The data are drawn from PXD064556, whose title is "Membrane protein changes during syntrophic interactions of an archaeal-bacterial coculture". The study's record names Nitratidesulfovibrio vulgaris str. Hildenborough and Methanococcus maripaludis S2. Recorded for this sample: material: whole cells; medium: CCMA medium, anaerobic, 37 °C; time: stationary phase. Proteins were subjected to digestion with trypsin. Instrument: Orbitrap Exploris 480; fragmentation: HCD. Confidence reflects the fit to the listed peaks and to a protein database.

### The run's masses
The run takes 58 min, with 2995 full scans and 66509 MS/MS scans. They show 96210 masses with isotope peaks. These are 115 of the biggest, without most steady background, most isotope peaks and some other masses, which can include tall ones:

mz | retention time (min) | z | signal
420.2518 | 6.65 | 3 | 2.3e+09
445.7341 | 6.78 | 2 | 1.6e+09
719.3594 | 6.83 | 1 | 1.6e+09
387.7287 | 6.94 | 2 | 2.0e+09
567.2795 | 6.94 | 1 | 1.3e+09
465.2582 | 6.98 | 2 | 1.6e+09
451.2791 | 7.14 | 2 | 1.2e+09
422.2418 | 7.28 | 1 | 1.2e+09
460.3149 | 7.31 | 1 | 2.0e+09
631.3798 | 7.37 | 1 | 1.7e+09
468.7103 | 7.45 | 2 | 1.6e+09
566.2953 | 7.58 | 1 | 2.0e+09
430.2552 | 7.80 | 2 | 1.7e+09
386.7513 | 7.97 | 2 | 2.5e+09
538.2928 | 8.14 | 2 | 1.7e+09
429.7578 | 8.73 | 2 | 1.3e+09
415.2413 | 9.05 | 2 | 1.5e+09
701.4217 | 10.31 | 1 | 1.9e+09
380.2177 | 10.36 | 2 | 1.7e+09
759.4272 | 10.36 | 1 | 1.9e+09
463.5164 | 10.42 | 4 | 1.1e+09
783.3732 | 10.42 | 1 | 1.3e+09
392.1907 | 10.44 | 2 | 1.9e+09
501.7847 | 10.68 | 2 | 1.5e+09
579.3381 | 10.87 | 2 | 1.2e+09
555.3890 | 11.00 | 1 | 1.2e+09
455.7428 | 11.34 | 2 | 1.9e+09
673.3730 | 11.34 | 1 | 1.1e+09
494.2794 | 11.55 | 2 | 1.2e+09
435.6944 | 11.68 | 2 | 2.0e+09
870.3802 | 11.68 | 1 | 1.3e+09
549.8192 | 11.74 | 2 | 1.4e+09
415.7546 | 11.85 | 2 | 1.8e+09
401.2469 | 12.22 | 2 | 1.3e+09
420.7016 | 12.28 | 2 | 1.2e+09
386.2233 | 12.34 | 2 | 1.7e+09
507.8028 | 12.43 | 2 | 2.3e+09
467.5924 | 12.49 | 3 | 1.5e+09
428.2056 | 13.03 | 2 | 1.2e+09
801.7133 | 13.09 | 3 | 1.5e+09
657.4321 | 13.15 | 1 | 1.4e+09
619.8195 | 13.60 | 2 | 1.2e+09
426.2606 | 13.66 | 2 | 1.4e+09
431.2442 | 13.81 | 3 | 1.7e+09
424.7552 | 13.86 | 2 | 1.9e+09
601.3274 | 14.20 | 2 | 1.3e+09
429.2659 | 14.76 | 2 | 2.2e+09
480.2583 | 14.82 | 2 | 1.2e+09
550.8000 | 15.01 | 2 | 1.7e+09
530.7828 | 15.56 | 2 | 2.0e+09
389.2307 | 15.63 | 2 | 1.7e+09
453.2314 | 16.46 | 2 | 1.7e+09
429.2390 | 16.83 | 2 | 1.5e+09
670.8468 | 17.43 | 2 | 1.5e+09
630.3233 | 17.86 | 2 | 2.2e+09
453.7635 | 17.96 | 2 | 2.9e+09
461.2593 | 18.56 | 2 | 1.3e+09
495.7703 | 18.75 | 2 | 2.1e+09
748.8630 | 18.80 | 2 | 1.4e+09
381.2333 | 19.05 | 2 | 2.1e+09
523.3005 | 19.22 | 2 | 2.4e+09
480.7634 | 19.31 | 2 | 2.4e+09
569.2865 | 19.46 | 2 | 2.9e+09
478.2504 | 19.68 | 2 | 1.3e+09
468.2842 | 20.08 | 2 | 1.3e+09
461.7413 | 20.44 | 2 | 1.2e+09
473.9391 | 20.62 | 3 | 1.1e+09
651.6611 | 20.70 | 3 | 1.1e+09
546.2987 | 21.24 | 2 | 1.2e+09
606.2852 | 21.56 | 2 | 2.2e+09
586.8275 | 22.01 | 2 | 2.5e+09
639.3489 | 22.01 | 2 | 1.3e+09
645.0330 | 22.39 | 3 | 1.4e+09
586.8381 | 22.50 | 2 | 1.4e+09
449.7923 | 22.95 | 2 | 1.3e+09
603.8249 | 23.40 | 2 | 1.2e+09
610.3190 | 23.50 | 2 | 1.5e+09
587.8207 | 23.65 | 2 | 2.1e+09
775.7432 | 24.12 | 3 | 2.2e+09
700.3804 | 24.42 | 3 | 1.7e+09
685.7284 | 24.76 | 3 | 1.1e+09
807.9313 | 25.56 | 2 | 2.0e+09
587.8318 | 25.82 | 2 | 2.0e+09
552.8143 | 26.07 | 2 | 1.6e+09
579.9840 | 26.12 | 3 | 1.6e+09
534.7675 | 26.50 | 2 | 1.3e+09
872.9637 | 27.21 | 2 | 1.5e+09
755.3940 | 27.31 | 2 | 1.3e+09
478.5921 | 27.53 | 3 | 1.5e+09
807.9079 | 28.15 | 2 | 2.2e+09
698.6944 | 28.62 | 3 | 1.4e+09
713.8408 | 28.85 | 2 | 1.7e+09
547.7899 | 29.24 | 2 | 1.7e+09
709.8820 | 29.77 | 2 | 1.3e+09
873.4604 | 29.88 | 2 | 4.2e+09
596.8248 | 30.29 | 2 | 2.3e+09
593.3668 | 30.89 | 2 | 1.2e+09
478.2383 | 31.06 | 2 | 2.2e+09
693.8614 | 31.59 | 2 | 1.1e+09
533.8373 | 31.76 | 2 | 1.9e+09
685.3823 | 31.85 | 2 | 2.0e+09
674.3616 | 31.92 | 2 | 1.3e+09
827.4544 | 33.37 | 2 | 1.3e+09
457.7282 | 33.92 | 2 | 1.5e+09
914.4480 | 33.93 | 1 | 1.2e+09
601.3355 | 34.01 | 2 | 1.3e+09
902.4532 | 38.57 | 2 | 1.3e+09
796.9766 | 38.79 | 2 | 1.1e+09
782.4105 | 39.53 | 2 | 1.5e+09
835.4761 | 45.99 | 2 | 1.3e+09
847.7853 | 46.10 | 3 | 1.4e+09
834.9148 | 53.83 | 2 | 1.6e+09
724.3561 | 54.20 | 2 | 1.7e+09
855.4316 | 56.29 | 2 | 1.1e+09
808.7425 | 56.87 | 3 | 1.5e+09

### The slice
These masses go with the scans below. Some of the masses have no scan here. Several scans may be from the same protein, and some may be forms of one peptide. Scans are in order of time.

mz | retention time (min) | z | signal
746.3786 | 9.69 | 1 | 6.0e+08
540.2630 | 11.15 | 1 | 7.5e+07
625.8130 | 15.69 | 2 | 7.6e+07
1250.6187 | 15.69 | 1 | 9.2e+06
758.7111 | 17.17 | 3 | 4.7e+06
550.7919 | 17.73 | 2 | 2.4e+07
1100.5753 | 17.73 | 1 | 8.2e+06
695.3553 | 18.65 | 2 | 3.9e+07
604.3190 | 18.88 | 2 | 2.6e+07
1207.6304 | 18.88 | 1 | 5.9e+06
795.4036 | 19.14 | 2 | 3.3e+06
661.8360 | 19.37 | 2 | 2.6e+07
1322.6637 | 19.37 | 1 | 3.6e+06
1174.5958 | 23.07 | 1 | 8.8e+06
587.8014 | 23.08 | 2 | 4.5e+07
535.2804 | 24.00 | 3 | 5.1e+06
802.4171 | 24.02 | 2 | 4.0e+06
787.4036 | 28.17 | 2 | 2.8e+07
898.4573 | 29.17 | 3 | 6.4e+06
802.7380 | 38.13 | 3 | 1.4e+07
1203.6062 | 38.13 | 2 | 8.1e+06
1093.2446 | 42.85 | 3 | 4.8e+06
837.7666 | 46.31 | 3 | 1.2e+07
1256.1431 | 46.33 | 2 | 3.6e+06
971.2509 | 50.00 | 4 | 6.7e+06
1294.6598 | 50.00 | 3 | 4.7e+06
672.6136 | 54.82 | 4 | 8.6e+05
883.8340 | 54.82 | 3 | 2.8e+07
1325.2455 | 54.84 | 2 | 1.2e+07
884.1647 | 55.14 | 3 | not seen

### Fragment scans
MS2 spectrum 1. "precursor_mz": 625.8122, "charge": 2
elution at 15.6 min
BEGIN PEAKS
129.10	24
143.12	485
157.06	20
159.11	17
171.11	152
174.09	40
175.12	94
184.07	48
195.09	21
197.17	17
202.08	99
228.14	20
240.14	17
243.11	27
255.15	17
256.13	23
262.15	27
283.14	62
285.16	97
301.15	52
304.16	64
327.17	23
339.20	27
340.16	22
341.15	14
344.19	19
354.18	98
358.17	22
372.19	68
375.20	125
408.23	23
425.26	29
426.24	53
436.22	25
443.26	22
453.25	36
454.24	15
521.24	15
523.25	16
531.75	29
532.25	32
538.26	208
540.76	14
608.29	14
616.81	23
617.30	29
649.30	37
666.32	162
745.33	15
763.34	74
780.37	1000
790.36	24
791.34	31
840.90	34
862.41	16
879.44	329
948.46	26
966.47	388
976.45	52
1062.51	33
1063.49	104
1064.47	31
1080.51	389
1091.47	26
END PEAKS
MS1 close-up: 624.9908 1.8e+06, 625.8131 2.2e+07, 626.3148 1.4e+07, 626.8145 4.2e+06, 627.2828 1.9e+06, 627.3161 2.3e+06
Matches:
1. GINSVNQYAER | almost certain
Protein: Methyl-accepting chemotaxis protein (DVU_1857, Q72AY3, Nitratidesulfovibrio vulgaris)
Matched peaks:
780.37 → y6
143.12 → a2
1080.51 → y9
966.47 → y8
879.44 → y7
538.26 → y4
666.32 → y5
171.11 → b2
375.20 → y3
1063.49 → y9-NH3
202.08 → int. NS
354.18 → b4-H2O
285.16 → b3
175.12 → y1
763.34 → y6-NH3
372.19 → b4
304.16 → y2
283.14 → int. NSV-H2O
301.15 → int. NSV
184.07 → int. NS-H2O
174.09 → int. NS-CO
649.30 → y5-NH3
453.25 → b5-H2O
1062.51 → y9-H2O
532.25 → y9-NH3^2
531.75 → y9-H2O^2
617.30 → prec-NH3^2
243.11 → int. NQ
948.46 → y8-H2O
616.81 → prec-H2O^2
358.17 → y3-NH3
228.14 → int. IN
344.19 → a4
862.41 → y7-NH3
521.24 → y4-NH3
540.76 → y9^2

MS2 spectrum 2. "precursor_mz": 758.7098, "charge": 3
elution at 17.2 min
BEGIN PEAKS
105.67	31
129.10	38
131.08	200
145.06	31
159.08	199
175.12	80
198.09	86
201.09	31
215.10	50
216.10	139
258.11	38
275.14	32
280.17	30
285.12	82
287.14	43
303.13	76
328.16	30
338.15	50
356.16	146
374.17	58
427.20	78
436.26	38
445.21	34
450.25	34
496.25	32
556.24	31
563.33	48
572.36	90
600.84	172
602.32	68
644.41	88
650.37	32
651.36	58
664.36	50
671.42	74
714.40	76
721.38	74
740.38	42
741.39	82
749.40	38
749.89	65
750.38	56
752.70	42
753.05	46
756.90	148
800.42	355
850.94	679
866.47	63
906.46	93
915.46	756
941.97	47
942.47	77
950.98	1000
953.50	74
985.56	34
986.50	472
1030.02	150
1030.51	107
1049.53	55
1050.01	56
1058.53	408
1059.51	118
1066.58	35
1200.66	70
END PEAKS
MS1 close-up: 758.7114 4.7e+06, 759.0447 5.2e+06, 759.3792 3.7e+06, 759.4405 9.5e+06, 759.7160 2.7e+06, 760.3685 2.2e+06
Matches:
1. SAGSAAETSANARDNAEVGAGIVR | almost certain
Protein: Methyl-accepting chemotaxis protein (DVU_1857, Q72AY3, Nitratidesulfovibrio vulgaris)
Matched peaks:
950.98 → y19^2
915.46 → y18^2
850.94 → y17^2
986.50 → y20^2
1058.53 → y22^2
800.42 → y16^2
131.08 → a2
159.08 → b2
1030.02 → y21^2
756.90 → y15^2
356.16 → b5-H2O
216.10 → b3
906.46 → y18-H2O^2
572.36 → y6
198.09 → b3-H2O
285.12 → b4-H2O
175.12 → y1
427.20 → b6-H2O
942.47 → y19-NH3^2
303.13 → b4
671.42 → y7
721.38 → y14^2
374.17 → b5
1050.01 → y22-NH3^2
1049.53 → y22-H2O^2
664.36 → y13^2
941.97 → y19-H2O^2
287.14 → int. AGSA
436.26 → y9^2
445.21 → b6
275.14 → a4
201.09 → int. AE
145.06 → int. GS
556.24 → b7-H2O

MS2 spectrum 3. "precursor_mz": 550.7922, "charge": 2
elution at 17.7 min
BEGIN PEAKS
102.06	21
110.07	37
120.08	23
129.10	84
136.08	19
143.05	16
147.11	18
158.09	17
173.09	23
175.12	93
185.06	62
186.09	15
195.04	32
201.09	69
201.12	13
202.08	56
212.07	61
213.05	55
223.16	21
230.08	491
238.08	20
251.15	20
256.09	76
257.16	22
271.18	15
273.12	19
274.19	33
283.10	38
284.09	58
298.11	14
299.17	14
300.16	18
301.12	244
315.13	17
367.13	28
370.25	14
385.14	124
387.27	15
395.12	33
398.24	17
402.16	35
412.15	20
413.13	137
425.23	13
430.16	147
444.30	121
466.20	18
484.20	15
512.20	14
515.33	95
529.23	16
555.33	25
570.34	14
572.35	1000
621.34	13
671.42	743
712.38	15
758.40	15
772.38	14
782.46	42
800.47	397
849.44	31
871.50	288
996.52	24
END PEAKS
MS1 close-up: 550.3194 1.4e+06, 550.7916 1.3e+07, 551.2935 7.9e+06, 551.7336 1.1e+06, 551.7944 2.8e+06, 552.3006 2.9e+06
Compared with scan 2, this peptide measures about 1173.54 Da lighter. Shared peaks include that scan's y1, y6 and y7.
Matches:
1. DNAEVGAGIVR | almost certain
Protein: Methyl-accepting chemotaxis protein (DVU_1857, Q72AY3, Nitratidesulfovibrio vulgaris)
Matched peaks:
572.35 → y6
671.42 → y7
230.08 → b2
800.47 → y8
871.50 → y9
301.12 → b3
430.16 → b4
413.13 → b4-NH3
444.30 → y4
515.33 → y5
175.12 → y1
201.09 → int. AE
212.07 → b2-H2O
284.09 → b3-NH3
202.08 → a2
213.05 → b2-NH3
782.46 → y8-H2O
283.10 → b3-H2O
402.16 → a4
274.19 → y2
555.33 → y6-NH3
173.09 → int. AE-CO
257.16 → y2-NH3
102.06 → immonium E
412.15 → b4-H2O
273.12 → a3
300.16 → int. AEV
158.09 → y1-NH3
315.13 → int. NAE
529.23 → b5
186.09 → int. NA
387.27 → y3
370.25 → y3-NH3
299.17 → int. GAGI
512.20 → b5-NH3

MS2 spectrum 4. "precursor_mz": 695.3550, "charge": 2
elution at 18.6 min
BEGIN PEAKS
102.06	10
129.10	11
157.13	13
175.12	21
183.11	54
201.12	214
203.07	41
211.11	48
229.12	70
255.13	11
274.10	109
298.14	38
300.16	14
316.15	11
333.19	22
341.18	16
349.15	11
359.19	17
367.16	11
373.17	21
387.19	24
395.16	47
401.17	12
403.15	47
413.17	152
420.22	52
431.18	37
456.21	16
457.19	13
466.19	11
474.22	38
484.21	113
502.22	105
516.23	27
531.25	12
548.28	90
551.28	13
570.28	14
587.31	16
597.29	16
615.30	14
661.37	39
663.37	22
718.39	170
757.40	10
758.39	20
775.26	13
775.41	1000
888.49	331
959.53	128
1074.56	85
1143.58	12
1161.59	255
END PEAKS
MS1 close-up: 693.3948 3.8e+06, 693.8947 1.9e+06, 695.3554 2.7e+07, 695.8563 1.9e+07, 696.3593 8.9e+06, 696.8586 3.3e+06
Matches:
1. EVSDAIGGIQSGTR | almost certain
Protein: Methyl-accepting chemotaxis protein (DVU_1857, Q72AY3, Nitratidesulfovibrio vulgaris)
Matched peaks:
775.41 → y8
888.49 → y9
1161.59 → y12
201.12 → a2
718.39 → y7
413.17 → b4-H2O
959.53 → y10
484.21 → b5-H2O
274.10 → int. SDA
502.22 → b5
548.28 → y5
1074.56 → y11
229.12 → b2
420.22 → y4
211.11 → b2-H2O
203.07 → int. SD
661.37 → y6
474.22 → a5
298.14 → b3-H2O
431.18 → b4
387.19 → int. SDAI
333.19 → y3
175.12 → y1
373.17 → int. VSDA
758.39 → y8-NH3
597.29 → b6-H2O
587.31 → a6
615.30 → b6
300.16 → int. DAI
1143.58 → y12-H2O
531.25 → y5-NH3
316.15 → b3
102.06 → a1
757.40 → y8-H2O

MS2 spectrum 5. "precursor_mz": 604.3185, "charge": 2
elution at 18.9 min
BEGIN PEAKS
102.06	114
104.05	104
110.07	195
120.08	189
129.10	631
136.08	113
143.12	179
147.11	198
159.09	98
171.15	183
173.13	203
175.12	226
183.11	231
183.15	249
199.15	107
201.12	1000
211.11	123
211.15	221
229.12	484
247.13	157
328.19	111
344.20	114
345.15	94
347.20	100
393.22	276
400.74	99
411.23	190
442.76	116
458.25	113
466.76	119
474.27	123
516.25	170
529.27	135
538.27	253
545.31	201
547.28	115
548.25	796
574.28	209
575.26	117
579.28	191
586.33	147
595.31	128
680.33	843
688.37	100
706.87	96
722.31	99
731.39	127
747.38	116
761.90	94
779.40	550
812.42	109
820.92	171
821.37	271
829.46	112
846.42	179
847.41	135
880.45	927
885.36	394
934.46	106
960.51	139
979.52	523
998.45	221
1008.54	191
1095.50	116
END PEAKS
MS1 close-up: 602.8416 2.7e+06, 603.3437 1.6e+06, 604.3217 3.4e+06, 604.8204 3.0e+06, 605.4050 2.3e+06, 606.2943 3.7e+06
Matches:
1. EVVTVTTMAEK | almost certain
Protein: Methyl-accepting chemotaxis protein (DVU_1857, Q72AY3, Nitratidesulfovibrio vulgaris)
Matched peaks:
201.12 → a2
880.45 → y8
680.33 → y6
129.10 → y1-H2O
779.40 → y7
979.52 → y9
229.12 → b2
147.11 → y1
579.28 → y5
411.23 → b4-H2O
595.31 → prec-H2O^2
211.11 → b2-H2O
102.06 → a1
328.19 → b3
104.05 → immonium M
347.20 → y3

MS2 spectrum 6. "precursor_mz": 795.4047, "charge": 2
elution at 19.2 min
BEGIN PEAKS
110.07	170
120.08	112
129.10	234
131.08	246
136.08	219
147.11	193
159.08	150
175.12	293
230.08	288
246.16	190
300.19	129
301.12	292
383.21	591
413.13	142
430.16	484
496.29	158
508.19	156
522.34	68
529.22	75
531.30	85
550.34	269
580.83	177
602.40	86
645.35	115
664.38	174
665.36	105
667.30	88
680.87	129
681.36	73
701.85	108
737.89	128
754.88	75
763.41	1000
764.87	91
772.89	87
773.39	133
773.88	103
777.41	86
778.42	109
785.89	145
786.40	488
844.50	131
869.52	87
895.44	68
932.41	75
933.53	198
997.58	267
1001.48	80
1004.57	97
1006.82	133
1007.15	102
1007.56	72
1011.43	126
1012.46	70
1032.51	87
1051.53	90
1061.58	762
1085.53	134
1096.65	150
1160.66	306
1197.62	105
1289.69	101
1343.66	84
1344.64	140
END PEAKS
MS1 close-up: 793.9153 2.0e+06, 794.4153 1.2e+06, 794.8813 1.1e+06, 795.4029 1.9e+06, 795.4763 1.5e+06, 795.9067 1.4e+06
Relative to scan 3, this peptide measures about 489.23 Da heavier. The peaks in common include that scan's b2, b3, b4 and b5. Shifted by that mass: scan 3's y2 to 763.41 (y6 here), y4 to 933.53 (y8 here), y5 to 1004.57 (y9 here), y6 to 1061.58 (y10 here), y7 to 1160.66 (y11 here).
Matches:
1. DNAEVGAGIVRDM(ox)VK | almost certain
Protein: Methyl-accepting chemotaxis protein (DVU_1857, Q72AY3, Nitratidesulfovibrio vulgaris)
Matched peaks:
763.41 → y6
1061.58 → y10
786.40 → prec-H2O^2
430.16 → b4
1160.66 → y11
301.12 → b3
230.08 → b2
997.58 → y10-CH4SO
129.10 → y1-H2O
933.53 → y8
147.11 → y1
580.83 → y11^2
1096.65 → y11-CH4SO
413.13 → b4-NH3
1344.64 → b13
680.87 → y13^2
737.89 → y14^2
645.35 → y12^2
1289.69 → y12
1004.57 → y9
869.52 → y8-CH4SO
531.30 → y10^2
529.22 → b5

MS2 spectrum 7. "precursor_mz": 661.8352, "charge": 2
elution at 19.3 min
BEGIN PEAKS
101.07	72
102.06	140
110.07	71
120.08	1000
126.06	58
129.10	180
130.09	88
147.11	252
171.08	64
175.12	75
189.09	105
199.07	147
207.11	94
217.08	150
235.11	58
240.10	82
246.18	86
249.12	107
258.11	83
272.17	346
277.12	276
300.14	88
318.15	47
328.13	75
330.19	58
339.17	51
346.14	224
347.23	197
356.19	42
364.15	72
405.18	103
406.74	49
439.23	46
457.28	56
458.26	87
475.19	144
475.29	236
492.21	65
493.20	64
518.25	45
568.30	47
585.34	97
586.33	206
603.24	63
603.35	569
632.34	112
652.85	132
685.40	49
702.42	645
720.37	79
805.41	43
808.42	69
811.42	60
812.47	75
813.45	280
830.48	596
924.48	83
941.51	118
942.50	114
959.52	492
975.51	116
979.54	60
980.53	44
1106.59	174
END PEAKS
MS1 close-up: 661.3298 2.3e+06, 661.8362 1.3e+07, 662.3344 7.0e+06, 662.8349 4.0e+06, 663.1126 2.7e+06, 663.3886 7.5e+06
Matches:
1. ESFEQVQQTVK | almost certain
Protein: Methyl-accepting chemotaxis protein (DVU_1857, Q72AY3, Nitratidesulfovibrio vulgaris)
Matched peaks:
120.08 → immonium F
702.42 → y6
830.48 → y7
603.35 → y5
959.52 → y8
813.45 → y7-NH3
277.12 → int. FE
147.11 → y1
475.29 → y4
346.14 → b3-H2O
586.33 → y5-NH3
347.23 → y3
129.10 → y1-H2O
1106.59 → y9
217.08 → b2
199.07 → b2-H2O
102.06 → a1
941.51 → y8-H2O
942.50 → y8-NH3
249.12 → int. FE-CO
189.09 → a2
405.18 → int. FEQ
585.34 → y5-H2O
130.09 → y1-NH3
458.26 → y4-NH3
246.18 → y2
258.11 → int. EQ
240.10 → int. EQ-H2O
812.47 → y7-H2O
101.07 → immonium Q
364.15 → b3
492.21 → int. SFEQ
493.20 → b4
603.24 → b5-H2O
457.28 → y4-H2O
406.74 → y7-H2O^2
356.19 → int. QVQ

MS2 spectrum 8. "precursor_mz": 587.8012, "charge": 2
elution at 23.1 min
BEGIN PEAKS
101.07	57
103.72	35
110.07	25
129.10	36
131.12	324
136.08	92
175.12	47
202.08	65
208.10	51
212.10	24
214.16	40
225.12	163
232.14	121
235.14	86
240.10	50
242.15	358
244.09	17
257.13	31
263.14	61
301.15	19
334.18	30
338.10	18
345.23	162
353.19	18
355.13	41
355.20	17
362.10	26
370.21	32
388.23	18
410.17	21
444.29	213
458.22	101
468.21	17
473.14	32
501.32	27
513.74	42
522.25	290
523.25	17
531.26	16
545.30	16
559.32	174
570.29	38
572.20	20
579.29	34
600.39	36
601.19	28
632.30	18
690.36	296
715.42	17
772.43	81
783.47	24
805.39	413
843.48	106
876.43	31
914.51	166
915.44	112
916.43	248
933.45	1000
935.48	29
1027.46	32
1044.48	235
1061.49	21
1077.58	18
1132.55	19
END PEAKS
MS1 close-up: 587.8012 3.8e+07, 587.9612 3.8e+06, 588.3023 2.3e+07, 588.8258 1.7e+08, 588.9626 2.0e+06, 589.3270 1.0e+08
Matches:
1. LQQDMDVLGR | almost certain
Protein: Methyl-accepting chemotaxis protein (DVU_1857, Q72AY3, Nitratidesulfovibrio vulgaris)
Matched peaks:
933.45 → y8
805.39 → y7
242.15 → b2
690.36 → y6
522.25 → y9-H2O^2
916.43 → y8-NH3
1044.48 → y9-NH3
444.29 → y4
559.32 → y5
225.12 → b2-NH3
345.23 → y3
232.14 → y2
915.44 → y8-H2O
458.22 → y8-H2O^2
101.07 → immonium Q
175.12 → y1
214.16 → a2
579.29 → prec-NH3^2
370.21 → b3
257.13 → int. QQ
362.10 → int. DMD
353.19 → b3-NH3
244.09 → int. QD
468.21 → b4-NH3
531.26 → y9^2

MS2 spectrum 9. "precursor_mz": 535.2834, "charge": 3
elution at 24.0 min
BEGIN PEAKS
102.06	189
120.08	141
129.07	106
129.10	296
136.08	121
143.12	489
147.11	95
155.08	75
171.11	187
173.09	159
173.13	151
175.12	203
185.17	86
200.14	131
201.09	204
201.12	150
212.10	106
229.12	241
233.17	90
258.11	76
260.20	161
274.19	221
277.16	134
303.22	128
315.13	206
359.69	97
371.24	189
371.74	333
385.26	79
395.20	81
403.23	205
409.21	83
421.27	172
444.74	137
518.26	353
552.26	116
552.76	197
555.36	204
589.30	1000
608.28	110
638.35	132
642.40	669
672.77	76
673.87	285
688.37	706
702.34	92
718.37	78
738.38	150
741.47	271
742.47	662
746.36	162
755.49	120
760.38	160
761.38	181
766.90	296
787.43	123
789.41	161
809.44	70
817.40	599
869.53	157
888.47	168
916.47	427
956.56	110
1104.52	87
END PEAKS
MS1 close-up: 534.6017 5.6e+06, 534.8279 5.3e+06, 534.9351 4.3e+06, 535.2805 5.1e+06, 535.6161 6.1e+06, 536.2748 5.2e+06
Matches:
1. AGEAGRGFAVVADEVR | almost certain
Protein: Methyl-accepting chemotaxis protein (DVU_1857, Q72AY3, Nitratidesulfovibrio vulgaris)
Matched peaks:
589.30 → y5
688.37 → y6
817.40 → b9
916.47 → b10
518.26 → y4
766.90 → y15^2
673.87 → y13^2
274.19 → y2
315.13 → int. GEAG
403.23 → y3
175.12 → y1
102.06 → immonium E
888.47 → a10
746.36 → b8
789.41 → a9
738.38 → y14^2
120.08 → immonium F
638.35 → y12^2
787.43 → y7
129.07 → b2
718.37 → a8
258.11 → b3

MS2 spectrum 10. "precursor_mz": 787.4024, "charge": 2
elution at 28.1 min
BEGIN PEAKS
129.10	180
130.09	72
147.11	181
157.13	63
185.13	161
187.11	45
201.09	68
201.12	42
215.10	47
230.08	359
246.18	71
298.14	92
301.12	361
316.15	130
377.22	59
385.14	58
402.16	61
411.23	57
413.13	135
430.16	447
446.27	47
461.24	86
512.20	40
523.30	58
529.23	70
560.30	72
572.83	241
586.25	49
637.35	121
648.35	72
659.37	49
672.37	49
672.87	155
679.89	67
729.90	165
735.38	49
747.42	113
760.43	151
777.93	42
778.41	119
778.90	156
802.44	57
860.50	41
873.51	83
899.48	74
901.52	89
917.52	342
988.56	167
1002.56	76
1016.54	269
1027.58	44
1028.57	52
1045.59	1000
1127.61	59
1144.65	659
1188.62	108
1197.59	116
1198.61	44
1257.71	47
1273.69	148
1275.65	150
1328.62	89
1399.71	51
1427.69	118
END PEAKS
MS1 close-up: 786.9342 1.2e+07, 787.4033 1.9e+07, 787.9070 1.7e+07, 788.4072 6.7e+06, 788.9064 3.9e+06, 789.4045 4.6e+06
Relative to scan 6, the neutral mass is about 16.00 Da lighter. The peaks in common include scan 6's b2, b3, b4, b5 and y1. Shifted by that mass, divided by the ion's charge: that scan's b13 to 1328.62, y8 to 917.52, y9 to 988.56, y10 to 1045.59, y10^2 to 523.30.
Matches:
1. DNAEVGAGIVRDMVK | highly likely
Protein: Methyl-accepting chemotaxis protein (DVU_1857, Q72AY3, Nitratidesulfovibrio vulgaris)
Matched peaks:
1045.59 → y10
1144.65 → y11
430.16 → b4
301.12 → b3
230.08 → b2
917.52 → y8
572.83 → y11^2
147.11 → y1
129.10 → y1-H2O
988.56 → y9
729.90 → y14^2
778.90 → prec-NH3^2
672.87 → y13^2
1273.69 → y12
413.13 → b4-NH3
637.35 → y12^2
1427.69 → b14
1197.59 → b12
747.42 → y6
1328.62 → b13
130.09 → y1-NH3
648.35 → y5
246.18 → y2
529.23 → b5
201.09 → int. AE
402.16 → a4
377.22 → y3
523.30 → y10^2
1028.57 → y10-NH3
1399.71 → a14
586.25 → b6
1027.58 → y10-H2O
860.50 → y7
512.20 → b5-NH3
Probable second peptide in the scan: LALSGEEITVVNAEK, charge 2, m/z 786.94; its peaks: b2 185.13, y4 461.24, y5 560.30, y6 659.37, y7 760.43, y8 873.51, y9 1002.56, y11 1188.62, y12 1275.65

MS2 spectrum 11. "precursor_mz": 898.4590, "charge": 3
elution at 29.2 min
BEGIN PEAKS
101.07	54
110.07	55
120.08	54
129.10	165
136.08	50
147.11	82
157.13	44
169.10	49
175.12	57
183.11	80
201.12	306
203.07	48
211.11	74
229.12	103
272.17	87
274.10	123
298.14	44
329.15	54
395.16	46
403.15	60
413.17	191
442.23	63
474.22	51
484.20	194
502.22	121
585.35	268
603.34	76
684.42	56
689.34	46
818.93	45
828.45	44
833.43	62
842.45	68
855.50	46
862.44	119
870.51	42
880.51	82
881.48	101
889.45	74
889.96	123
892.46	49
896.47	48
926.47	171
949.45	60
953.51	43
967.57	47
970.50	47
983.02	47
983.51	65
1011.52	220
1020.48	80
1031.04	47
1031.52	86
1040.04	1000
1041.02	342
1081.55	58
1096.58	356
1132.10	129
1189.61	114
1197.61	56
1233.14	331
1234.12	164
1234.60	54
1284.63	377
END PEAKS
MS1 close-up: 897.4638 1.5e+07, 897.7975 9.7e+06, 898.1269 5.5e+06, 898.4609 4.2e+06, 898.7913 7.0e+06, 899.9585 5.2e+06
Matches:
1. EVSDAIGGIQSGTRESFEQVQQTVK | almost certain
Protein: Methyl-accepting chemotaxis protein (DVU_1857, Q72AY3, Nitratidesulfovibrio vulgaris)
Matched peaks:
1040.04 → y19^2
1096.58 → y20^2
1233.14 → y23^2
201.12 → a2
585.35 → y5-H2O
1011.52 → y18^2
484.20 → b5-H2O
413.17 → b4-H2O
926.47 → y16^2
129.10 → y1-H2O
1132.10 → y21^2
274.10 → int. SDA
502.22 → b5
862.44 → y15^2
1189.61 → y22^2
229.12 → b2
1031.52 → y19-NH3^2
147.11 → y1
603.34 → y5
211.11 → b2-H2O
842.45 → b9
684.42 → y6-H2O
101.07 → immonium Q
120.08 → immonium F
474.22 → a5
892.46 → prec-H2O^3
203.07 → int. SD
1031.04 → y19-H2O^2
970.50 → b10
983.02 → y17^2
818.93 → y14^2
298.14 → b3-H2O

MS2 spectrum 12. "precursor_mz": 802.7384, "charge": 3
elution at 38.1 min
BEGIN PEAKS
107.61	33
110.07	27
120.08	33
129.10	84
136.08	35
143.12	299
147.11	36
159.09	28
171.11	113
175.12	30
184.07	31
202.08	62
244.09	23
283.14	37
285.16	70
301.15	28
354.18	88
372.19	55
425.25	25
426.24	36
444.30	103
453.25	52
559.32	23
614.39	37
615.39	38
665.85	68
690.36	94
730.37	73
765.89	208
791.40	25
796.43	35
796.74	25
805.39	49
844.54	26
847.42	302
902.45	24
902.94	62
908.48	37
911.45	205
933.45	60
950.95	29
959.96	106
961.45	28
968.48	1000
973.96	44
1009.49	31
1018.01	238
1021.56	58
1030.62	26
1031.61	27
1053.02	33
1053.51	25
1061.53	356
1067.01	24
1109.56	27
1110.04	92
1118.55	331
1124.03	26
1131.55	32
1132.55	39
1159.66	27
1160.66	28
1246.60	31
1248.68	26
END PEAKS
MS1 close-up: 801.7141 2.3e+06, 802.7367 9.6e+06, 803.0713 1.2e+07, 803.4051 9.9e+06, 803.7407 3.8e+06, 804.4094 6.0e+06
Compared with scan 1, the neutral mass is about 1155.58 Da heavier. The peaks in common include scan 1's b2, b3, b4 and y1. Shifted by that mass, divided by the ion's charge: that scan's y9^2 to 1118.55 (y19^2 here).
Matches:
1. GINSVNQYAERLQQDMDVLGR | almost certain
Protein: Methyl-accepting chemotaxis protein (DVU_1857, Q72AY3, Nitratidesulfovibrio vulgaris)
Matched peaks:
968.48 → y16^2
1061.53 → y18^2
1118.55 → y19^2
847.42 → y14^2
143.12 → a2
1018.01 → y17^2
765.89 → y13^2
911.45 → y15^2
171.11 → b2
959.96 → y16-NH3^2
444.30 → y4
690.36 → y6
1110.04 → y19-NH3^2
354.18 → b4-H2O
730.37 → y12^2
285.16 → b3
665.85 → y11^2
202.08 → int. NS
902.94 → y15-NH3^2
933.45 → y8
372.19 → b4
453.25 → b5-H2O
805.39 → y7
283.14 → int. NSV-H2O
136.08 → immonium Y
1053.02 → y18-NH3^2
1009.49 → y17-NH3^2
184.07 → int. NS-H2O
175.12 → y1
301.15 → int. NSV
796.74 → prec-H2O^3
902.45 → y15-H2O^2
559.32 → y5
244.09 → int. QD

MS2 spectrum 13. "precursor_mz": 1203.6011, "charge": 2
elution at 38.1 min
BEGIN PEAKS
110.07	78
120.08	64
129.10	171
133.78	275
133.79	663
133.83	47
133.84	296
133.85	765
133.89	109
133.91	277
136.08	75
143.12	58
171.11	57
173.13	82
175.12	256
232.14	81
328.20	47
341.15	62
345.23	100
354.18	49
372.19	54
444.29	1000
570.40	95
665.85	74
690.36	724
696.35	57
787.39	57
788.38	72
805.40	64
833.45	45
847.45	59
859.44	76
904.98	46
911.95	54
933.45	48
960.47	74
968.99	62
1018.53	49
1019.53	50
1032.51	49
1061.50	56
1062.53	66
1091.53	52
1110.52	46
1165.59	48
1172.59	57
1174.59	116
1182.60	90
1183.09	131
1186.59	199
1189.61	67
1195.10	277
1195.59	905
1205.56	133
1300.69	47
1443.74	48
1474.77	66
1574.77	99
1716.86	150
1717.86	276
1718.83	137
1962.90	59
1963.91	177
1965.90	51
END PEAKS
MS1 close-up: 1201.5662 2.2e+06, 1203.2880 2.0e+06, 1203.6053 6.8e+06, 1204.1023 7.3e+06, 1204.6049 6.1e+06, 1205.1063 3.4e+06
The same neutral mass as scan 12, in a different charge state and at about the same time. Recurring here: that scan's b2, b4, y1, y4, y6, y8 and y11^2.
Matches:
1. GINSVNQYAERLQQDMDVLGR | almost certain
Protein: Methyl-accepting chemotaxis protein (DVU_1857, Q72AY3, Nitratidesulfovibrio vulgaris)
Matched peaks:
444.29 → y4
690.36 → y6
1195.10 → prec-NH3^2
175.12 → y1
1174.59 → y10
345.23 → y3
232.14 → y2
136.08 → immonium Y
665.85 → y11^2
1962.90 → b17
143.12 → a2
171.11 → b2
1061.50 → y9
372.19 → b4
354.18 → b4-H2O
933.45 → y8
328.20 → y3-NH3

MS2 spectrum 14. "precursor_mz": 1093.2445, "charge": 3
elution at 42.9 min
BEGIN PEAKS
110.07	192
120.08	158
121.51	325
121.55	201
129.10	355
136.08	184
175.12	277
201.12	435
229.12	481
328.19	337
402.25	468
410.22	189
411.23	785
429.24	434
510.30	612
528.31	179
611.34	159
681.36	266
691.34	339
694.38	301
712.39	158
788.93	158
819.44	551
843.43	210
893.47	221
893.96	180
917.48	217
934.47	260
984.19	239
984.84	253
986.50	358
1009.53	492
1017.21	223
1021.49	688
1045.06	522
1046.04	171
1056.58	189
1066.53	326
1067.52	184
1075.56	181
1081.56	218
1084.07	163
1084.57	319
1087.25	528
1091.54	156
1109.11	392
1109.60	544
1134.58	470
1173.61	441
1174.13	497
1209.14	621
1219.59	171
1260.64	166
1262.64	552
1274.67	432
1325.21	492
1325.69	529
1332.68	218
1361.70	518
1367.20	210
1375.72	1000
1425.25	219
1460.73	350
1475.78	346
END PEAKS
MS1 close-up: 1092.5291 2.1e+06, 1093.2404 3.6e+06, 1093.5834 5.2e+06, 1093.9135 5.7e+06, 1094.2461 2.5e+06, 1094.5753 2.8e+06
Matches:
1. EVVTVTTMAEKAGNSLATIVQLSDKSSDQVR | almost certain
Protein: Methyl-accepting chemotaxis protein (DVU_1857, Q72AY3, Nitratidesulfovibrio vulgaris)
Matched peaks:
1375.72 → y26^2
411.23 → b4-H2O
1021.49 → y9
1209.14 → y23^2
510.30 → b5-H2O
1262.64 → y11
819.44 → y7
1087.25 → prec-H2O^3
1045.06 → y20^2
1361.70 → y12
1009.53 → y19^2
229.12 → b2
1134.58 → y10
402.25 → y3
1173.61 → y22^2
201.12 → a2
429.24 → b4
1274.67 → y24^2
1109.11 → y21^2
1475.78 → y28^2
691.34 → y6
328.19 → b3
175.12 → y1
681.36 → y12^2
934.47 → y8
1017.21 → y29^3
893.47 → b18-H2O^2
1425.25 → y27^2
843.43 → b8-H2O
1367.20 → y26-NH3^2
410.22 → y7^2
893.96 → b18-NH3^2
528.31 → b5
1260.64 → b12
611.34 → b6-H2O
712.39 → b7-H2O

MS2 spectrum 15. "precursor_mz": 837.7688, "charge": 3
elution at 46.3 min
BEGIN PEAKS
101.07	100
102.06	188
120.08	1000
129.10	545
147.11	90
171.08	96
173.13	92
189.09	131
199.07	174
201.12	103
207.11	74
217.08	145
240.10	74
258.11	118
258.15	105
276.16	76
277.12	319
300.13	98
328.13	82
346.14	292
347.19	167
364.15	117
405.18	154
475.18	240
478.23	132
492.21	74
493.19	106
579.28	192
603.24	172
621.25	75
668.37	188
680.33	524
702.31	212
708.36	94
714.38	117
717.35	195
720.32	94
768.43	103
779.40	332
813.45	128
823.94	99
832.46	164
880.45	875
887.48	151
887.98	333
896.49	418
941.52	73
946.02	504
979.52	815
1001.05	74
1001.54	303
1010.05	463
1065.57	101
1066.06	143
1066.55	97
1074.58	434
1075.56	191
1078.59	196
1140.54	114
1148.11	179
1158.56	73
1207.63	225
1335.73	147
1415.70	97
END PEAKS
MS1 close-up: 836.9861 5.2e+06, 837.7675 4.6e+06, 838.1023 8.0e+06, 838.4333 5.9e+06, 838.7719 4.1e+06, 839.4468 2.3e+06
Relative to scan 7, the neutral mass is about 1188.63 Da heavier. Shared peaks include that scan's b2, b3, b4 and y1.
Matches:
1. ESFEQVQQTVKEVVTVTTMAEK | almost certain
Protein: Methyl-accepting chemotaxis protein (DVU_1857, Q72AY3, Nitratidesulfovibrio vulgaris)
Matched peaks:
120.08 → immonium F
880.45 → y8
979.52 → y9
129.10 → y1-H2O
680.33 → y6
946.02 → y17^2
1010.05 → y18^2
1074.58 → y19^2
896.49 → y16^2
887.98 → y16-NH3^2
779.40 → y7
277.12 → int. FE
1001.54 → y18-NH3^2
346.14 → b3-H2O
475.18 → b4-H2O
1207.63 → y11
702.31 → b6-H2O
1078.59 → y10
717.35 → b12^2
579.28 → y5
102.06 → a1
668.37 → y12^2
1148.11 → y20^2
199.07 → b2-H2O
603.24 → b5-H2O
347.19 → y3
832.46 → y15^2
405.18 → int. FEQ
887.48 → y16-H2O^2
1335.73 → y12
217.08 → b2
1066.06 → y19-NH3^2
478.23 → y4
189.09 → a2
258.11 → int. EQ
364.15 → b3
493.19 → b4
258.15 → y2-H2O
201.12 → int. TV
768.43 → y14^2
1065.57 → y19-H2O^2
101.07 → immonium Q
823.94 → y15-NH3^2
1415.70 → b12-H2O
720.32 → b6
173.13 → int. TV-CO
147.11 → y1
276.16 → y2
621.25 → b5
492.21 → int. SFEQ
1001.05 → y18-H2O^2
1158.56 → b10-H2O

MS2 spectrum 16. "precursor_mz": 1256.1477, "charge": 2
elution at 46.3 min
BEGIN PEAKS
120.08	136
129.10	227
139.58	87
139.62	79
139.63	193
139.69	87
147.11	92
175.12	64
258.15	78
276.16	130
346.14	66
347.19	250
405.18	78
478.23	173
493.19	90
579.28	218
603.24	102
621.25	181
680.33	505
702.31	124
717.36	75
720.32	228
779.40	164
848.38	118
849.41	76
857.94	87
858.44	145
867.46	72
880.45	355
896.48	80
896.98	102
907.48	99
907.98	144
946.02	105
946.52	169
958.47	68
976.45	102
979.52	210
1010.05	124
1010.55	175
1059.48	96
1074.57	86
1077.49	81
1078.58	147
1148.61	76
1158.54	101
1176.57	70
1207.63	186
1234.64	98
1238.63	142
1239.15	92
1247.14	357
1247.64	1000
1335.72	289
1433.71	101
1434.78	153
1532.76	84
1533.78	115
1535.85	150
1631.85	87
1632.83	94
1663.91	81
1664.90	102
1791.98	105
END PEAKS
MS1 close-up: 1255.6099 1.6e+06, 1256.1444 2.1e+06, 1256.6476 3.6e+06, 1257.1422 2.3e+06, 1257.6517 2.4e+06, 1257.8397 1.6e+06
The same neutral mass as scan 15, in a different charge state and at about the same time. Recurring here: that scan's y9, y10, y11, y12, y16^2, y17^2, y18^2 and y19^2.
Matches:
1. ESFEQVQQTVKEVVTVTTMAEK | almost certain
Protein: Methyl-accepting chemotaxis protein (DVU_1857, Q72AY3, Nitratidesulfovibrio vulgaris)
Matched peaks:
1247.64 → prec-NH3^2
680.33 → y6
1247.14 → prec-H2O^2
880.45 → y8
1335.72 → y12
347.19 → y3
720.32 → b6
129.10 → y1-H2O
579.28 → y5
979.52 → y9
1207.63 → y11
621.25 → b5
1010.55 → y18^2 M+1
478.23 → y4
946.52 → y17^2 M+1
779.40 → y7
1434.78 → y13
1535.85 → y14
1078.58 → y10
858.44 → b15-NH3^2
907.98 → b16-NH3^2
120.08 → immonium F
276.16 → y2
1010.05 → y18^2
702.31 → b6-H2O
848.38 → b7
1533.78 → b13 M+1
946.02 → y17^2
1791.98 → y16
896.98 → y16^2 M+1
1664.90 → y15 M+1
976.45 → b8
603.24 → b5-H2O
1158.54 → b10-H2O
1433.71 → b12
907.48 → b16-H2O^2
1059.48 → b9-H2O
147.11 → y1
493.19 → b4
1631.85 → b14
857.94 → b15-H2O^2
1074.57 → y19^2
1532.76 → b13
1077.49 → b9
1663.91 → y15
896.48 → y16^2
405.18 → int. FEQ
258.15 → y2-H2O
717.36 → b12^2
1176.57 → b10
346.14 → b3-H2O

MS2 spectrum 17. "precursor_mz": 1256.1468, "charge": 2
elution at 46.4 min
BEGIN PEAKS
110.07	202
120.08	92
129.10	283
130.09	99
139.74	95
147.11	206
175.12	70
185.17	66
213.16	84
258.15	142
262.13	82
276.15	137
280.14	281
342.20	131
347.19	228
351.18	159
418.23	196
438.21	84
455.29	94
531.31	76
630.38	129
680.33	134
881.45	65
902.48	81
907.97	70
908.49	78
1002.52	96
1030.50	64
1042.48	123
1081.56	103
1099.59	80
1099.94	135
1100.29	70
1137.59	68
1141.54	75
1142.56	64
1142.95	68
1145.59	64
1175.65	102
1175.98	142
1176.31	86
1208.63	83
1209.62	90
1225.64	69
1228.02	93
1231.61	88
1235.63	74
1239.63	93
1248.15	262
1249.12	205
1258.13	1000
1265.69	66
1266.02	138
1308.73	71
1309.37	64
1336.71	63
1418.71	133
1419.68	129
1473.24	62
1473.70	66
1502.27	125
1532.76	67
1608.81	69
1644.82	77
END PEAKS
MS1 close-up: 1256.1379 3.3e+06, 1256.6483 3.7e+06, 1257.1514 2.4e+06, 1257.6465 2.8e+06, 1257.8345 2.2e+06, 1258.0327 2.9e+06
The same precursor as scan 16 and at about the same time. Recurring here: scan 16's b13, y1, y2, y3 and y6.
Matches:
1. ESFEQVQQTVKEVVTVTTMAEK | about even
Protein: Methyl-accepting chemotaxis protein (DVU_1857, Q72AY3, Nitratidesulfovibrio vulgaris), if the peptide is right
Matched peaks:
129.10 → y1-H2O
347.19 → y3
147.11 → y1
258.15 → y2-H2O
276.15 → y2
680.33 → y6
130.09 → y1-NH3
120.08 → immonium F
907.97 → b16-NH3^2
1532.76 → b13

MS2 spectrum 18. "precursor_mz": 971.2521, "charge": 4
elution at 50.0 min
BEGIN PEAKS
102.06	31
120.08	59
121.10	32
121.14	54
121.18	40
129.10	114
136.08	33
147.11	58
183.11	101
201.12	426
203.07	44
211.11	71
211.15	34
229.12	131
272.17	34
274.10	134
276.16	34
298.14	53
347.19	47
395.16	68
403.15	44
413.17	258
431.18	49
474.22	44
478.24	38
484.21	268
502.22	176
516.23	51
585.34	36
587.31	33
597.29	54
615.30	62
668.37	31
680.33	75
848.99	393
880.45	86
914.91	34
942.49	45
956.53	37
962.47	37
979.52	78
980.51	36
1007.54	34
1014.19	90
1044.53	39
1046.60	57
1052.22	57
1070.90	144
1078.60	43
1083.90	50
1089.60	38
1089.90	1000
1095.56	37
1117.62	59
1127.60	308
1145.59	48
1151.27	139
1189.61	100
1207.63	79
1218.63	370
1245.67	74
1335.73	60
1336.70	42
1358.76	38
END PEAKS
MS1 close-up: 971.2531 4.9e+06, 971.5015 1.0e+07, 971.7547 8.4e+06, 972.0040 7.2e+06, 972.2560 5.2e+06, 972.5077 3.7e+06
Compared with scan 11, this peptide measures about 1188.62 Da heavier. Shared peaks include scan 11's b2, b5 and y1.
Matches:
1. EVSDAIGGIQSGTRESFEQVQQTVKEVVTVTTMAEK | almost certain
Protein: Methyl-accepting chemotaxis protein (DVU_1857, Q72AY3, Nitratidesulfovibrio vulgaris)
Matched peaks:
1089.90 → y30^3
201.12 → a2
1218.63 → y34^3
1127.60 → y31^3
484.21 → b5-H2O
413.17 → b4-H2O
502.22 → b5
1070.90 → y29^3
1151.27 → y32^3
274.10 → int. SDA
229.12 → b2
129.10 → y1-H2O
1189.61 → y33^3
1014.19 → y27^3
880.45 → y8
1207.63 → y11
979.52 → y9
680.33 → y6
211.11 → b2-H2O
615.30 → b6
1335.73 → y12
120.08 → immonium F
147.11 → y1
597.29 → b6-H2O
298.14 → b3-H2O
431.18 → b4
347.19 → y3
942.49 → y25^3
203.07 → int. SD
1078.60 → y10
478.24 → y4
276.16 → y2
587.31 → a6
102.06 → a1
668.37 → y12^2

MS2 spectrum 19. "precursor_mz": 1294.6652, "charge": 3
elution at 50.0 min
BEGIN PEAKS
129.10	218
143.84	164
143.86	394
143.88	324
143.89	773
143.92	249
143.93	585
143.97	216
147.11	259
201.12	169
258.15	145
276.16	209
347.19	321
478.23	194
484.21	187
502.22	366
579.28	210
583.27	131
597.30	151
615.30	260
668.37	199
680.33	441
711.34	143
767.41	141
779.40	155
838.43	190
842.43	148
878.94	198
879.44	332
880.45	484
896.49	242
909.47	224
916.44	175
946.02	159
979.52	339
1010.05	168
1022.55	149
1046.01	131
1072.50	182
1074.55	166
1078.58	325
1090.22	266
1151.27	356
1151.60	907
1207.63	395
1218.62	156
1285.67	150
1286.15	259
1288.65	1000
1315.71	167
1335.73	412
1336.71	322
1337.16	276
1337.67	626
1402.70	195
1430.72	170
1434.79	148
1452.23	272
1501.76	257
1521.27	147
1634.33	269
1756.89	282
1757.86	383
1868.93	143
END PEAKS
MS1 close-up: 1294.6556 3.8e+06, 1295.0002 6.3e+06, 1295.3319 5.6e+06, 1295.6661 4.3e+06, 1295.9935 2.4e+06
The same neutral mass as scan 18, in a different charge state and at about the same time. The peaks in common include that scan's y6, y8, y9, y10, y11, y12, y12^2 and y34^3.
Matches:
1. EVSDAIGGIQSGTRESFEQVQQTVKEVVTVTTMAEK | almost certain
Protein: Methyl-accepting chemotaxis protein (DVU_1857, Q72AY3, Nitratidesulfovibrio vulgaris)
Matched peaks:
1288.65 → prec-H2O^3
880.45 → y8
680.33 → y6
1335.73 → y12
1207.63 → y11
502.22 → b5
979.52 → y9
1078.58 → y10
347.19 → y3
1452.23 → b27^2
1634.33 → y30^2
615.30 → b6
147.11 → y1
1501.76 → b28^2
896.49 → y16^2
129.10 → y1-H2O
579.28 → y5
276.16 → y2
668.37 → y12^2
1402.70 → b26^2
478.23 → y4
484.21 → b5-H2O
201.12 → a2
1010.05 → y18^2
946.02 → y17^2
1218.62 → y34^3
779.40 → y7
597.30 → b6-H2O
842.43 → b9
1434.79 → y13
258.15 → y2-H2O
711.34 → b8-H2O
1046.01 → b20^2

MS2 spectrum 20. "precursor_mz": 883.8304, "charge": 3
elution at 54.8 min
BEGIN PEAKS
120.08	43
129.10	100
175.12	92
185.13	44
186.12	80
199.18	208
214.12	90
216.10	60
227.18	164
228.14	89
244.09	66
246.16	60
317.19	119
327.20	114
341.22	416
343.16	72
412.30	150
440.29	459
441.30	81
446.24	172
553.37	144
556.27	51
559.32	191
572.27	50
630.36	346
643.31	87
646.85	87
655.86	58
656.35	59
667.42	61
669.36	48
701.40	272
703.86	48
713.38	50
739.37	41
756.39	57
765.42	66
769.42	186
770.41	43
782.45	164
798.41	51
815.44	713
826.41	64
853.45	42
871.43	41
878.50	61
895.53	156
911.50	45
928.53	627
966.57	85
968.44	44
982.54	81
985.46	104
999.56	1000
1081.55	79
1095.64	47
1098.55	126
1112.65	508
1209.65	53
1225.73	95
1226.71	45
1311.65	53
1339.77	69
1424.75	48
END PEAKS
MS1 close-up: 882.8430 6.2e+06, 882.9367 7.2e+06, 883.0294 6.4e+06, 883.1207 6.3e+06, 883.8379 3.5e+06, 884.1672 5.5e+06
Matches:
1. IINVINDIADQTNLLALNAAIEAAR | almost certain
Protein: Methyl-accepting chemotaxis protein (DVU_1857, Q72AY3, Nitratidesulfovibrio vulgaris)
Matched peaks:
999.56 → y10
815.44 → y8
928.53 → y9
1112.65 → y11
440.29 → b4
341.22 → b3
630.36 → y6
701.40 → y7
199.18 → a2
559.32 → y5
446.24 → y4
227.18 → b2
782.45 → b7
895.53 → b8
412.30 → a4
553.37 → b5
317.19 → y3
327.20 → int. INV
1225.73 → y12
175.12 → y1
214.12 → int. NV
228.14 → int. IN
966.57 → b9
982.54 → y10-NH3
186.12 → int. NV-CO
343.16 → int. IND
1339.77 → y13
244.09 → int. DQ
765.42 → b7-NH3
667.42 → b6
878.50 → b8-NH3
216.10 → int. TN
246.16 → y2
1209.65 → b11
798.41 → y8-NH3
1424.75 → b13
911.50 → y9-NH3
185.13 → int. IA

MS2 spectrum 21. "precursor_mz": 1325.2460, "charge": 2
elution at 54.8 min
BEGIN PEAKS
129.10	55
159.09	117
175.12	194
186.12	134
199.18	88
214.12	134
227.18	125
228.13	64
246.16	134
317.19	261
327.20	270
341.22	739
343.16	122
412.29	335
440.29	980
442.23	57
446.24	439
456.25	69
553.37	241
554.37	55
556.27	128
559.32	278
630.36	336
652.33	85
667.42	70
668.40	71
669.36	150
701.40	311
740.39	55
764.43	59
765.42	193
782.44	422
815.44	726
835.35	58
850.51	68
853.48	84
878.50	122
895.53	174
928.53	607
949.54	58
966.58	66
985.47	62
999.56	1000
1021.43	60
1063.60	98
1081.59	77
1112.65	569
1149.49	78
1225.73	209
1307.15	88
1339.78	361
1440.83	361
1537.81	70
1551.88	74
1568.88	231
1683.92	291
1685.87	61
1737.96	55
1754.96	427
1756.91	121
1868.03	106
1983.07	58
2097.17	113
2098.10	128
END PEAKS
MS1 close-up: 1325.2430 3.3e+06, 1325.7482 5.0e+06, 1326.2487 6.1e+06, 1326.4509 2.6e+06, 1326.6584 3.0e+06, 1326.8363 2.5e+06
Same neutral mass as scan 20, in a different charge state and at about the same time. Recurring here: scan 20's y6, y7, y8, y9, y10, y11, y12 and y13.
Matches:
1. IINVINDIADQTNLLALNAAIEAAR | almost certain
Protein: Methyl-accepting chemotaxis protein (DVU_1857, Q72AY3, Nitratidesulfovibrio vulgaris)
Matched peaks:
999.56 → y10
440.29 → b4
341.22 → b3
815.44 → y8
928.53 → y9
1112.65 → y11
446.24 → y4
1754.96 → y17
782.44 → b7
1339.78 → y13
1440.83 → y14
630.36 → y6
412.29 → a4
701.40 → y7
1683.92 → y16
559.32 → y5
327.20 → int. INV
317.19 → y3
553.37 → b5
1568.88 → y15
1225.73 → y12
175.12 → y1
765.42 → b7-NH3
895.53 → b8
186.12 → int. NV-CO
214.12 → int. NV
246.16 → y2
227.18 → b2
343.16 → int. IND
878.50 → b8-NH3
1868.03 → y18
199.18 → a2
1081.59 → b10
456.25 → int. INDI
228.13 → int. IN
764.43 → b7-H2O
1983.07 → y19
949.54 → b9-NH3
442.23 → int. VIND

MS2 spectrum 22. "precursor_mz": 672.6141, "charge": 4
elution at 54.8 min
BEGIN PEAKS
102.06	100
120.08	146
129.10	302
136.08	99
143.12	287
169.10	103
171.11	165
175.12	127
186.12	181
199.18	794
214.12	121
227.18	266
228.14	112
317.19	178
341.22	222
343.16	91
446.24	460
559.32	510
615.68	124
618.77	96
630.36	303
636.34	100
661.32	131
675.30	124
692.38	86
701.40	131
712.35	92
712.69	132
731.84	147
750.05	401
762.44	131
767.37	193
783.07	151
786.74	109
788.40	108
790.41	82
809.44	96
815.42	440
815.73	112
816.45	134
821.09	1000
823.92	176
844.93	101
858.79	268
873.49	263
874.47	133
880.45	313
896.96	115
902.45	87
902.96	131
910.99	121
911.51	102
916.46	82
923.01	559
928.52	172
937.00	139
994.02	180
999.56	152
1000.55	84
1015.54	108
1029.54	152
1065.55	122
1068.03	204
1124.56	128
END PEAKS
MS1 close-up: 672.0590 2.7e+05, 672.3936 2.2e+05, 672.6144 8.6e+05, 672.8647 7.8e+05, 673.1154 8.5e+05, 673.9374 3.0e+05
Compared with scan 21, this peptide measures about 37.95 Da heavier. The peaks in common include scan 21's y1, y3, y4, y5, y6, y7, y9 and y10.
Matches:
1. IINVINDIADQTNLLALNAAIEAAR + a potassium ion in place of a proton (+37.956 Da) (site open) | highly likely
Protein: Methyl-accepting chemotaxis protein (DVU_1857, Q72AY3, Nitratidesulfovibrio vulgaris)
Matched peaks:
199.18 → a2
559.32 → y5
446.24 → y4
630.36 → y6
227.18 → b2
341.22 → b3
1068.03 → y20^2
317.19 → y3
928.52 → y9
999.56 → y10
701.40 → y7
175.12 → y1
896.96 → y17^2
911.51 → y9-NH3
102.06 → immonium E
343.16 → int. IND

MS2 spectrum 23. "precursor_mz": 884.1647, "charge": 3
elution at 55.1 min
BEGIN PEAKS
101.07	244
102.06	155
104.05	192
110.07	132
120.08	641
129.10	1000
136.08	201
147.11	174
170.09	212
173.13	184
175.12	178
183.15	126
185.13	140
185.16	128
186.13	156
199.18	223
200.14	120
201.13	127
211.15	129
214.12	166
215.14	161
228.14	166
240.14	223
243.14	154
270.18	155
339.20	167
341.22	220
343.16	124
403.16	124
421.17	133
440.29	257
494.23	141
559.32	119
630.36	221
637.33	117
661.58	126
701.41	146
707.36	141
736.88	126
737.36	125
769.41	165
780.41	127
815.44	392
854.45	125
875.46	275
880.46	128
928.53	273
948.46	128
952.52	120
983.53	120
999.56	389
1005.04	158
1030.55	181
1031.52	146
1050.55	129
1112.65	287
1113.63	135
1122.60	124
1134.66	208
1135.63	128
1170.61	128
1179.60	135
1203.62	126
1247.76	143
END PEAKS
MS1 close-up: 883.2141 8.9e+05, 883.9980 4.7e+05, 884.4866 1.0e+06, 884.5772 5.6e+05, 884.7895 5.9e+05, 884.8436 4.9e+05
Matches:
1. IINVINDIADQTNLLALNAAIEAAR via the M+1 peak | highly likely
Protein: Methyl-accepting chemotaxis protein (DVU_1857, Q72AY3, Nitratidesulfovibrio vulgaris)
Matched peaks:
815.44 → y8
999.56 → y10
1112.65 → y11
928.53 → y9
440.29 → b4
101.07 → immonium Q
199.18 → a2
630.36 → y6
341.22 → b3
175.12 → y1
102.06 → immonium E
701.41 → y7
1203.62 → y23-NH3^2
343.16 → int. IND
983.53 → y19-NH3^2
559.32 → y5

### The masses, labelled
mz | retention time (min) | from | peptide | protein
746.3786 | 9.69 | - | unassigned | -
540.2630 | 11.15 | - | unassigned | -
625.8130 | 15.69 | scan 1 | GINSVNQYAER | Methyl-accepting chemotaxis protein (Q72AY3)
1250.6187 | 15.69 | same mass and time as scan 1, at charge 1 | GINSVNQYAER | Methyl-accepting chemotaxis protein (Q72AY3)
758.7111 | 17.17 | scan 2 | SAGSAAETSANARDNAEVGAGIVR | Methyl-accepting chemotaxis protein (Q72AY3)
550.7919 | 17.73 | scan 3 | DNAEVGAGIVR | Methyl-accepting chemotaxis protein (Q72AY3)
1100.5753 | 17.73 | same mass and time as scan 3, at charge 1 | DNAEVGAGIVR | Methyl-accepting chemotaxis protein (Q72AY3)
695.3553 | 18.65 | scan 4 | EVSDAIGGIQSGTR | Methyl-accepting chemotaxis protein (Q72AY3)
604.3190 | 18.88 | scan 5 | EVVTVTTMAEK | Methyl-accepting chemotaxis protein (Q72AY3)
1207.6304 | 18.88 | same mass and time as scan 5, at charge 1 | EVVTVTTMAEK | Methyl-accepting chemotaxis protein (Q72AY3)
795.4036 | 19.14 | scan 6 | DNAEVGAGIVRDM(ox)VK | Methyl-accepting chemotaxis protein (Q72AY3)
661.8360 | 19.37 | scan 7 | ESFEQVQQTVK | Methyl-accepting chemotaxis protein (Q72AY3)
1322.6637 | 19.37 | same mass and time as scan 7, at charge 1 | ESFEQVQQTVK | Methyl-accepting chemotaxis protein (Q72AY3)
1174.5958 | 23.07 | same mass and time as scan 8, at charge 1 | LQQDMDVLGR | Methyl-accepting chemotaxis protein (Q72AY3)
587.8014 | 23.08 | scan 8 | LQQDMDVLGR | Methyl-accepting chemotaxis protein (Q72AY3)
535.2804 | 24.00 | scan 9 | AGEAGRGFAVVADEVR | Methyl-accepting chemotaxis protein (Q72AY3)
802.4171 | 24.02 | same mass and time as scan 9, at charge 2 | AGEAGRGFAVVADEVR | Methyl-accepting chemotaxis protein (Q72AY3)
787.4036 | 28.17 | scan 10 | DNAEVGAGIVRDMVK | Methyl-accepting chemotaxis protein (Q72AY3)
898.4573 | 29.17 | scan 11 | EVSDAIGGIQSGTRESFEQVQQTVK | Methyl-accepting chemotaxis protein (Q72AY3)
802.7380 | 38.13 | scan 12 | GINSVNQYAERLQQDMDVLGR | Methyl-accepting chemotaxis protein (Q72AY3)
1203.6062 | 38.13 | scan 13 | GINSVNQYAERLQQDMDVLGR | Methyl-accepting chemotaxis protein (Q72AY3)
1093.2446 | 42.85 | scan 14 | EVVTVTTMAEKAGNSLATIVQLSDKSSDQVR | Methyl-accepting chemotaxis protein (Q72AY3)
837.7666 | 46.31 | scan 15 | ESFEQVQQTVKEVVTVTTMAEK | Methyl-accepting chemotaxis protein (Q72AY3)
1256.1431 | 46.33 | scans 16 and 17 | ESFEQVQQTVKEVVTVTTMAEK | Methyl-accepting chemotaxis protein (Q72AY3)
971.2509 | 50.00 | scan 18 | EVSDAIGGIQSGTRESFEQVQQTVKEVVTVTTMAEK | Methyl-accepting chemotaxis protein (Q72AY3)
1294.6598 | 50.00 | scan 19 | EVSDAIGGIQSGTRESFEQVQQTVKEVVTVTTMAEK | Methyl-accepting chemotaxis protein (Q72AY3)
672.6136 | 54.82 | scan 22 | IINVINDIADQTNLLALNAAIEAAR plus a potassium ion in place of a proton (+37.956 Da), site not determined | Methyl-accepting chemotaxis protein (Q72AY3)
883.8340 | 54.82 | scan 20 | IINVINDIADQTNLLALNAAIEAAR | Methyl-accepting chemotaxis protein (Q72AY3)
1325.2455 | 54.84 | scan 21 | IINVINDIADQTNLLALNAAIEAAR | Methyl-accepting chemotaxis protein (Q72AY3)
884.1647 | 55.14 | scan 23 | IINVINDIADQTNLLALNAAIEAAR via the M+1 peak | Methyl-accepting chemotaxis protein (Q72AY3)

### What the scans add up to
- Scans 1, 2, 3, 4, 5, 6, 7, 8, 9, 10, 11, 12, 13, 14, 15, 16, 18, 19, 20, 21, 22 and 23: 15 peptides of Methyl-accepting chemotaxis protein (DVU_1857, Q72AY3, Nitratidesulfovibrio vulgaris). These scans cover residues 469-517, 525-565 and 577-632 of its 695 residues. Scan 17 may belong here too.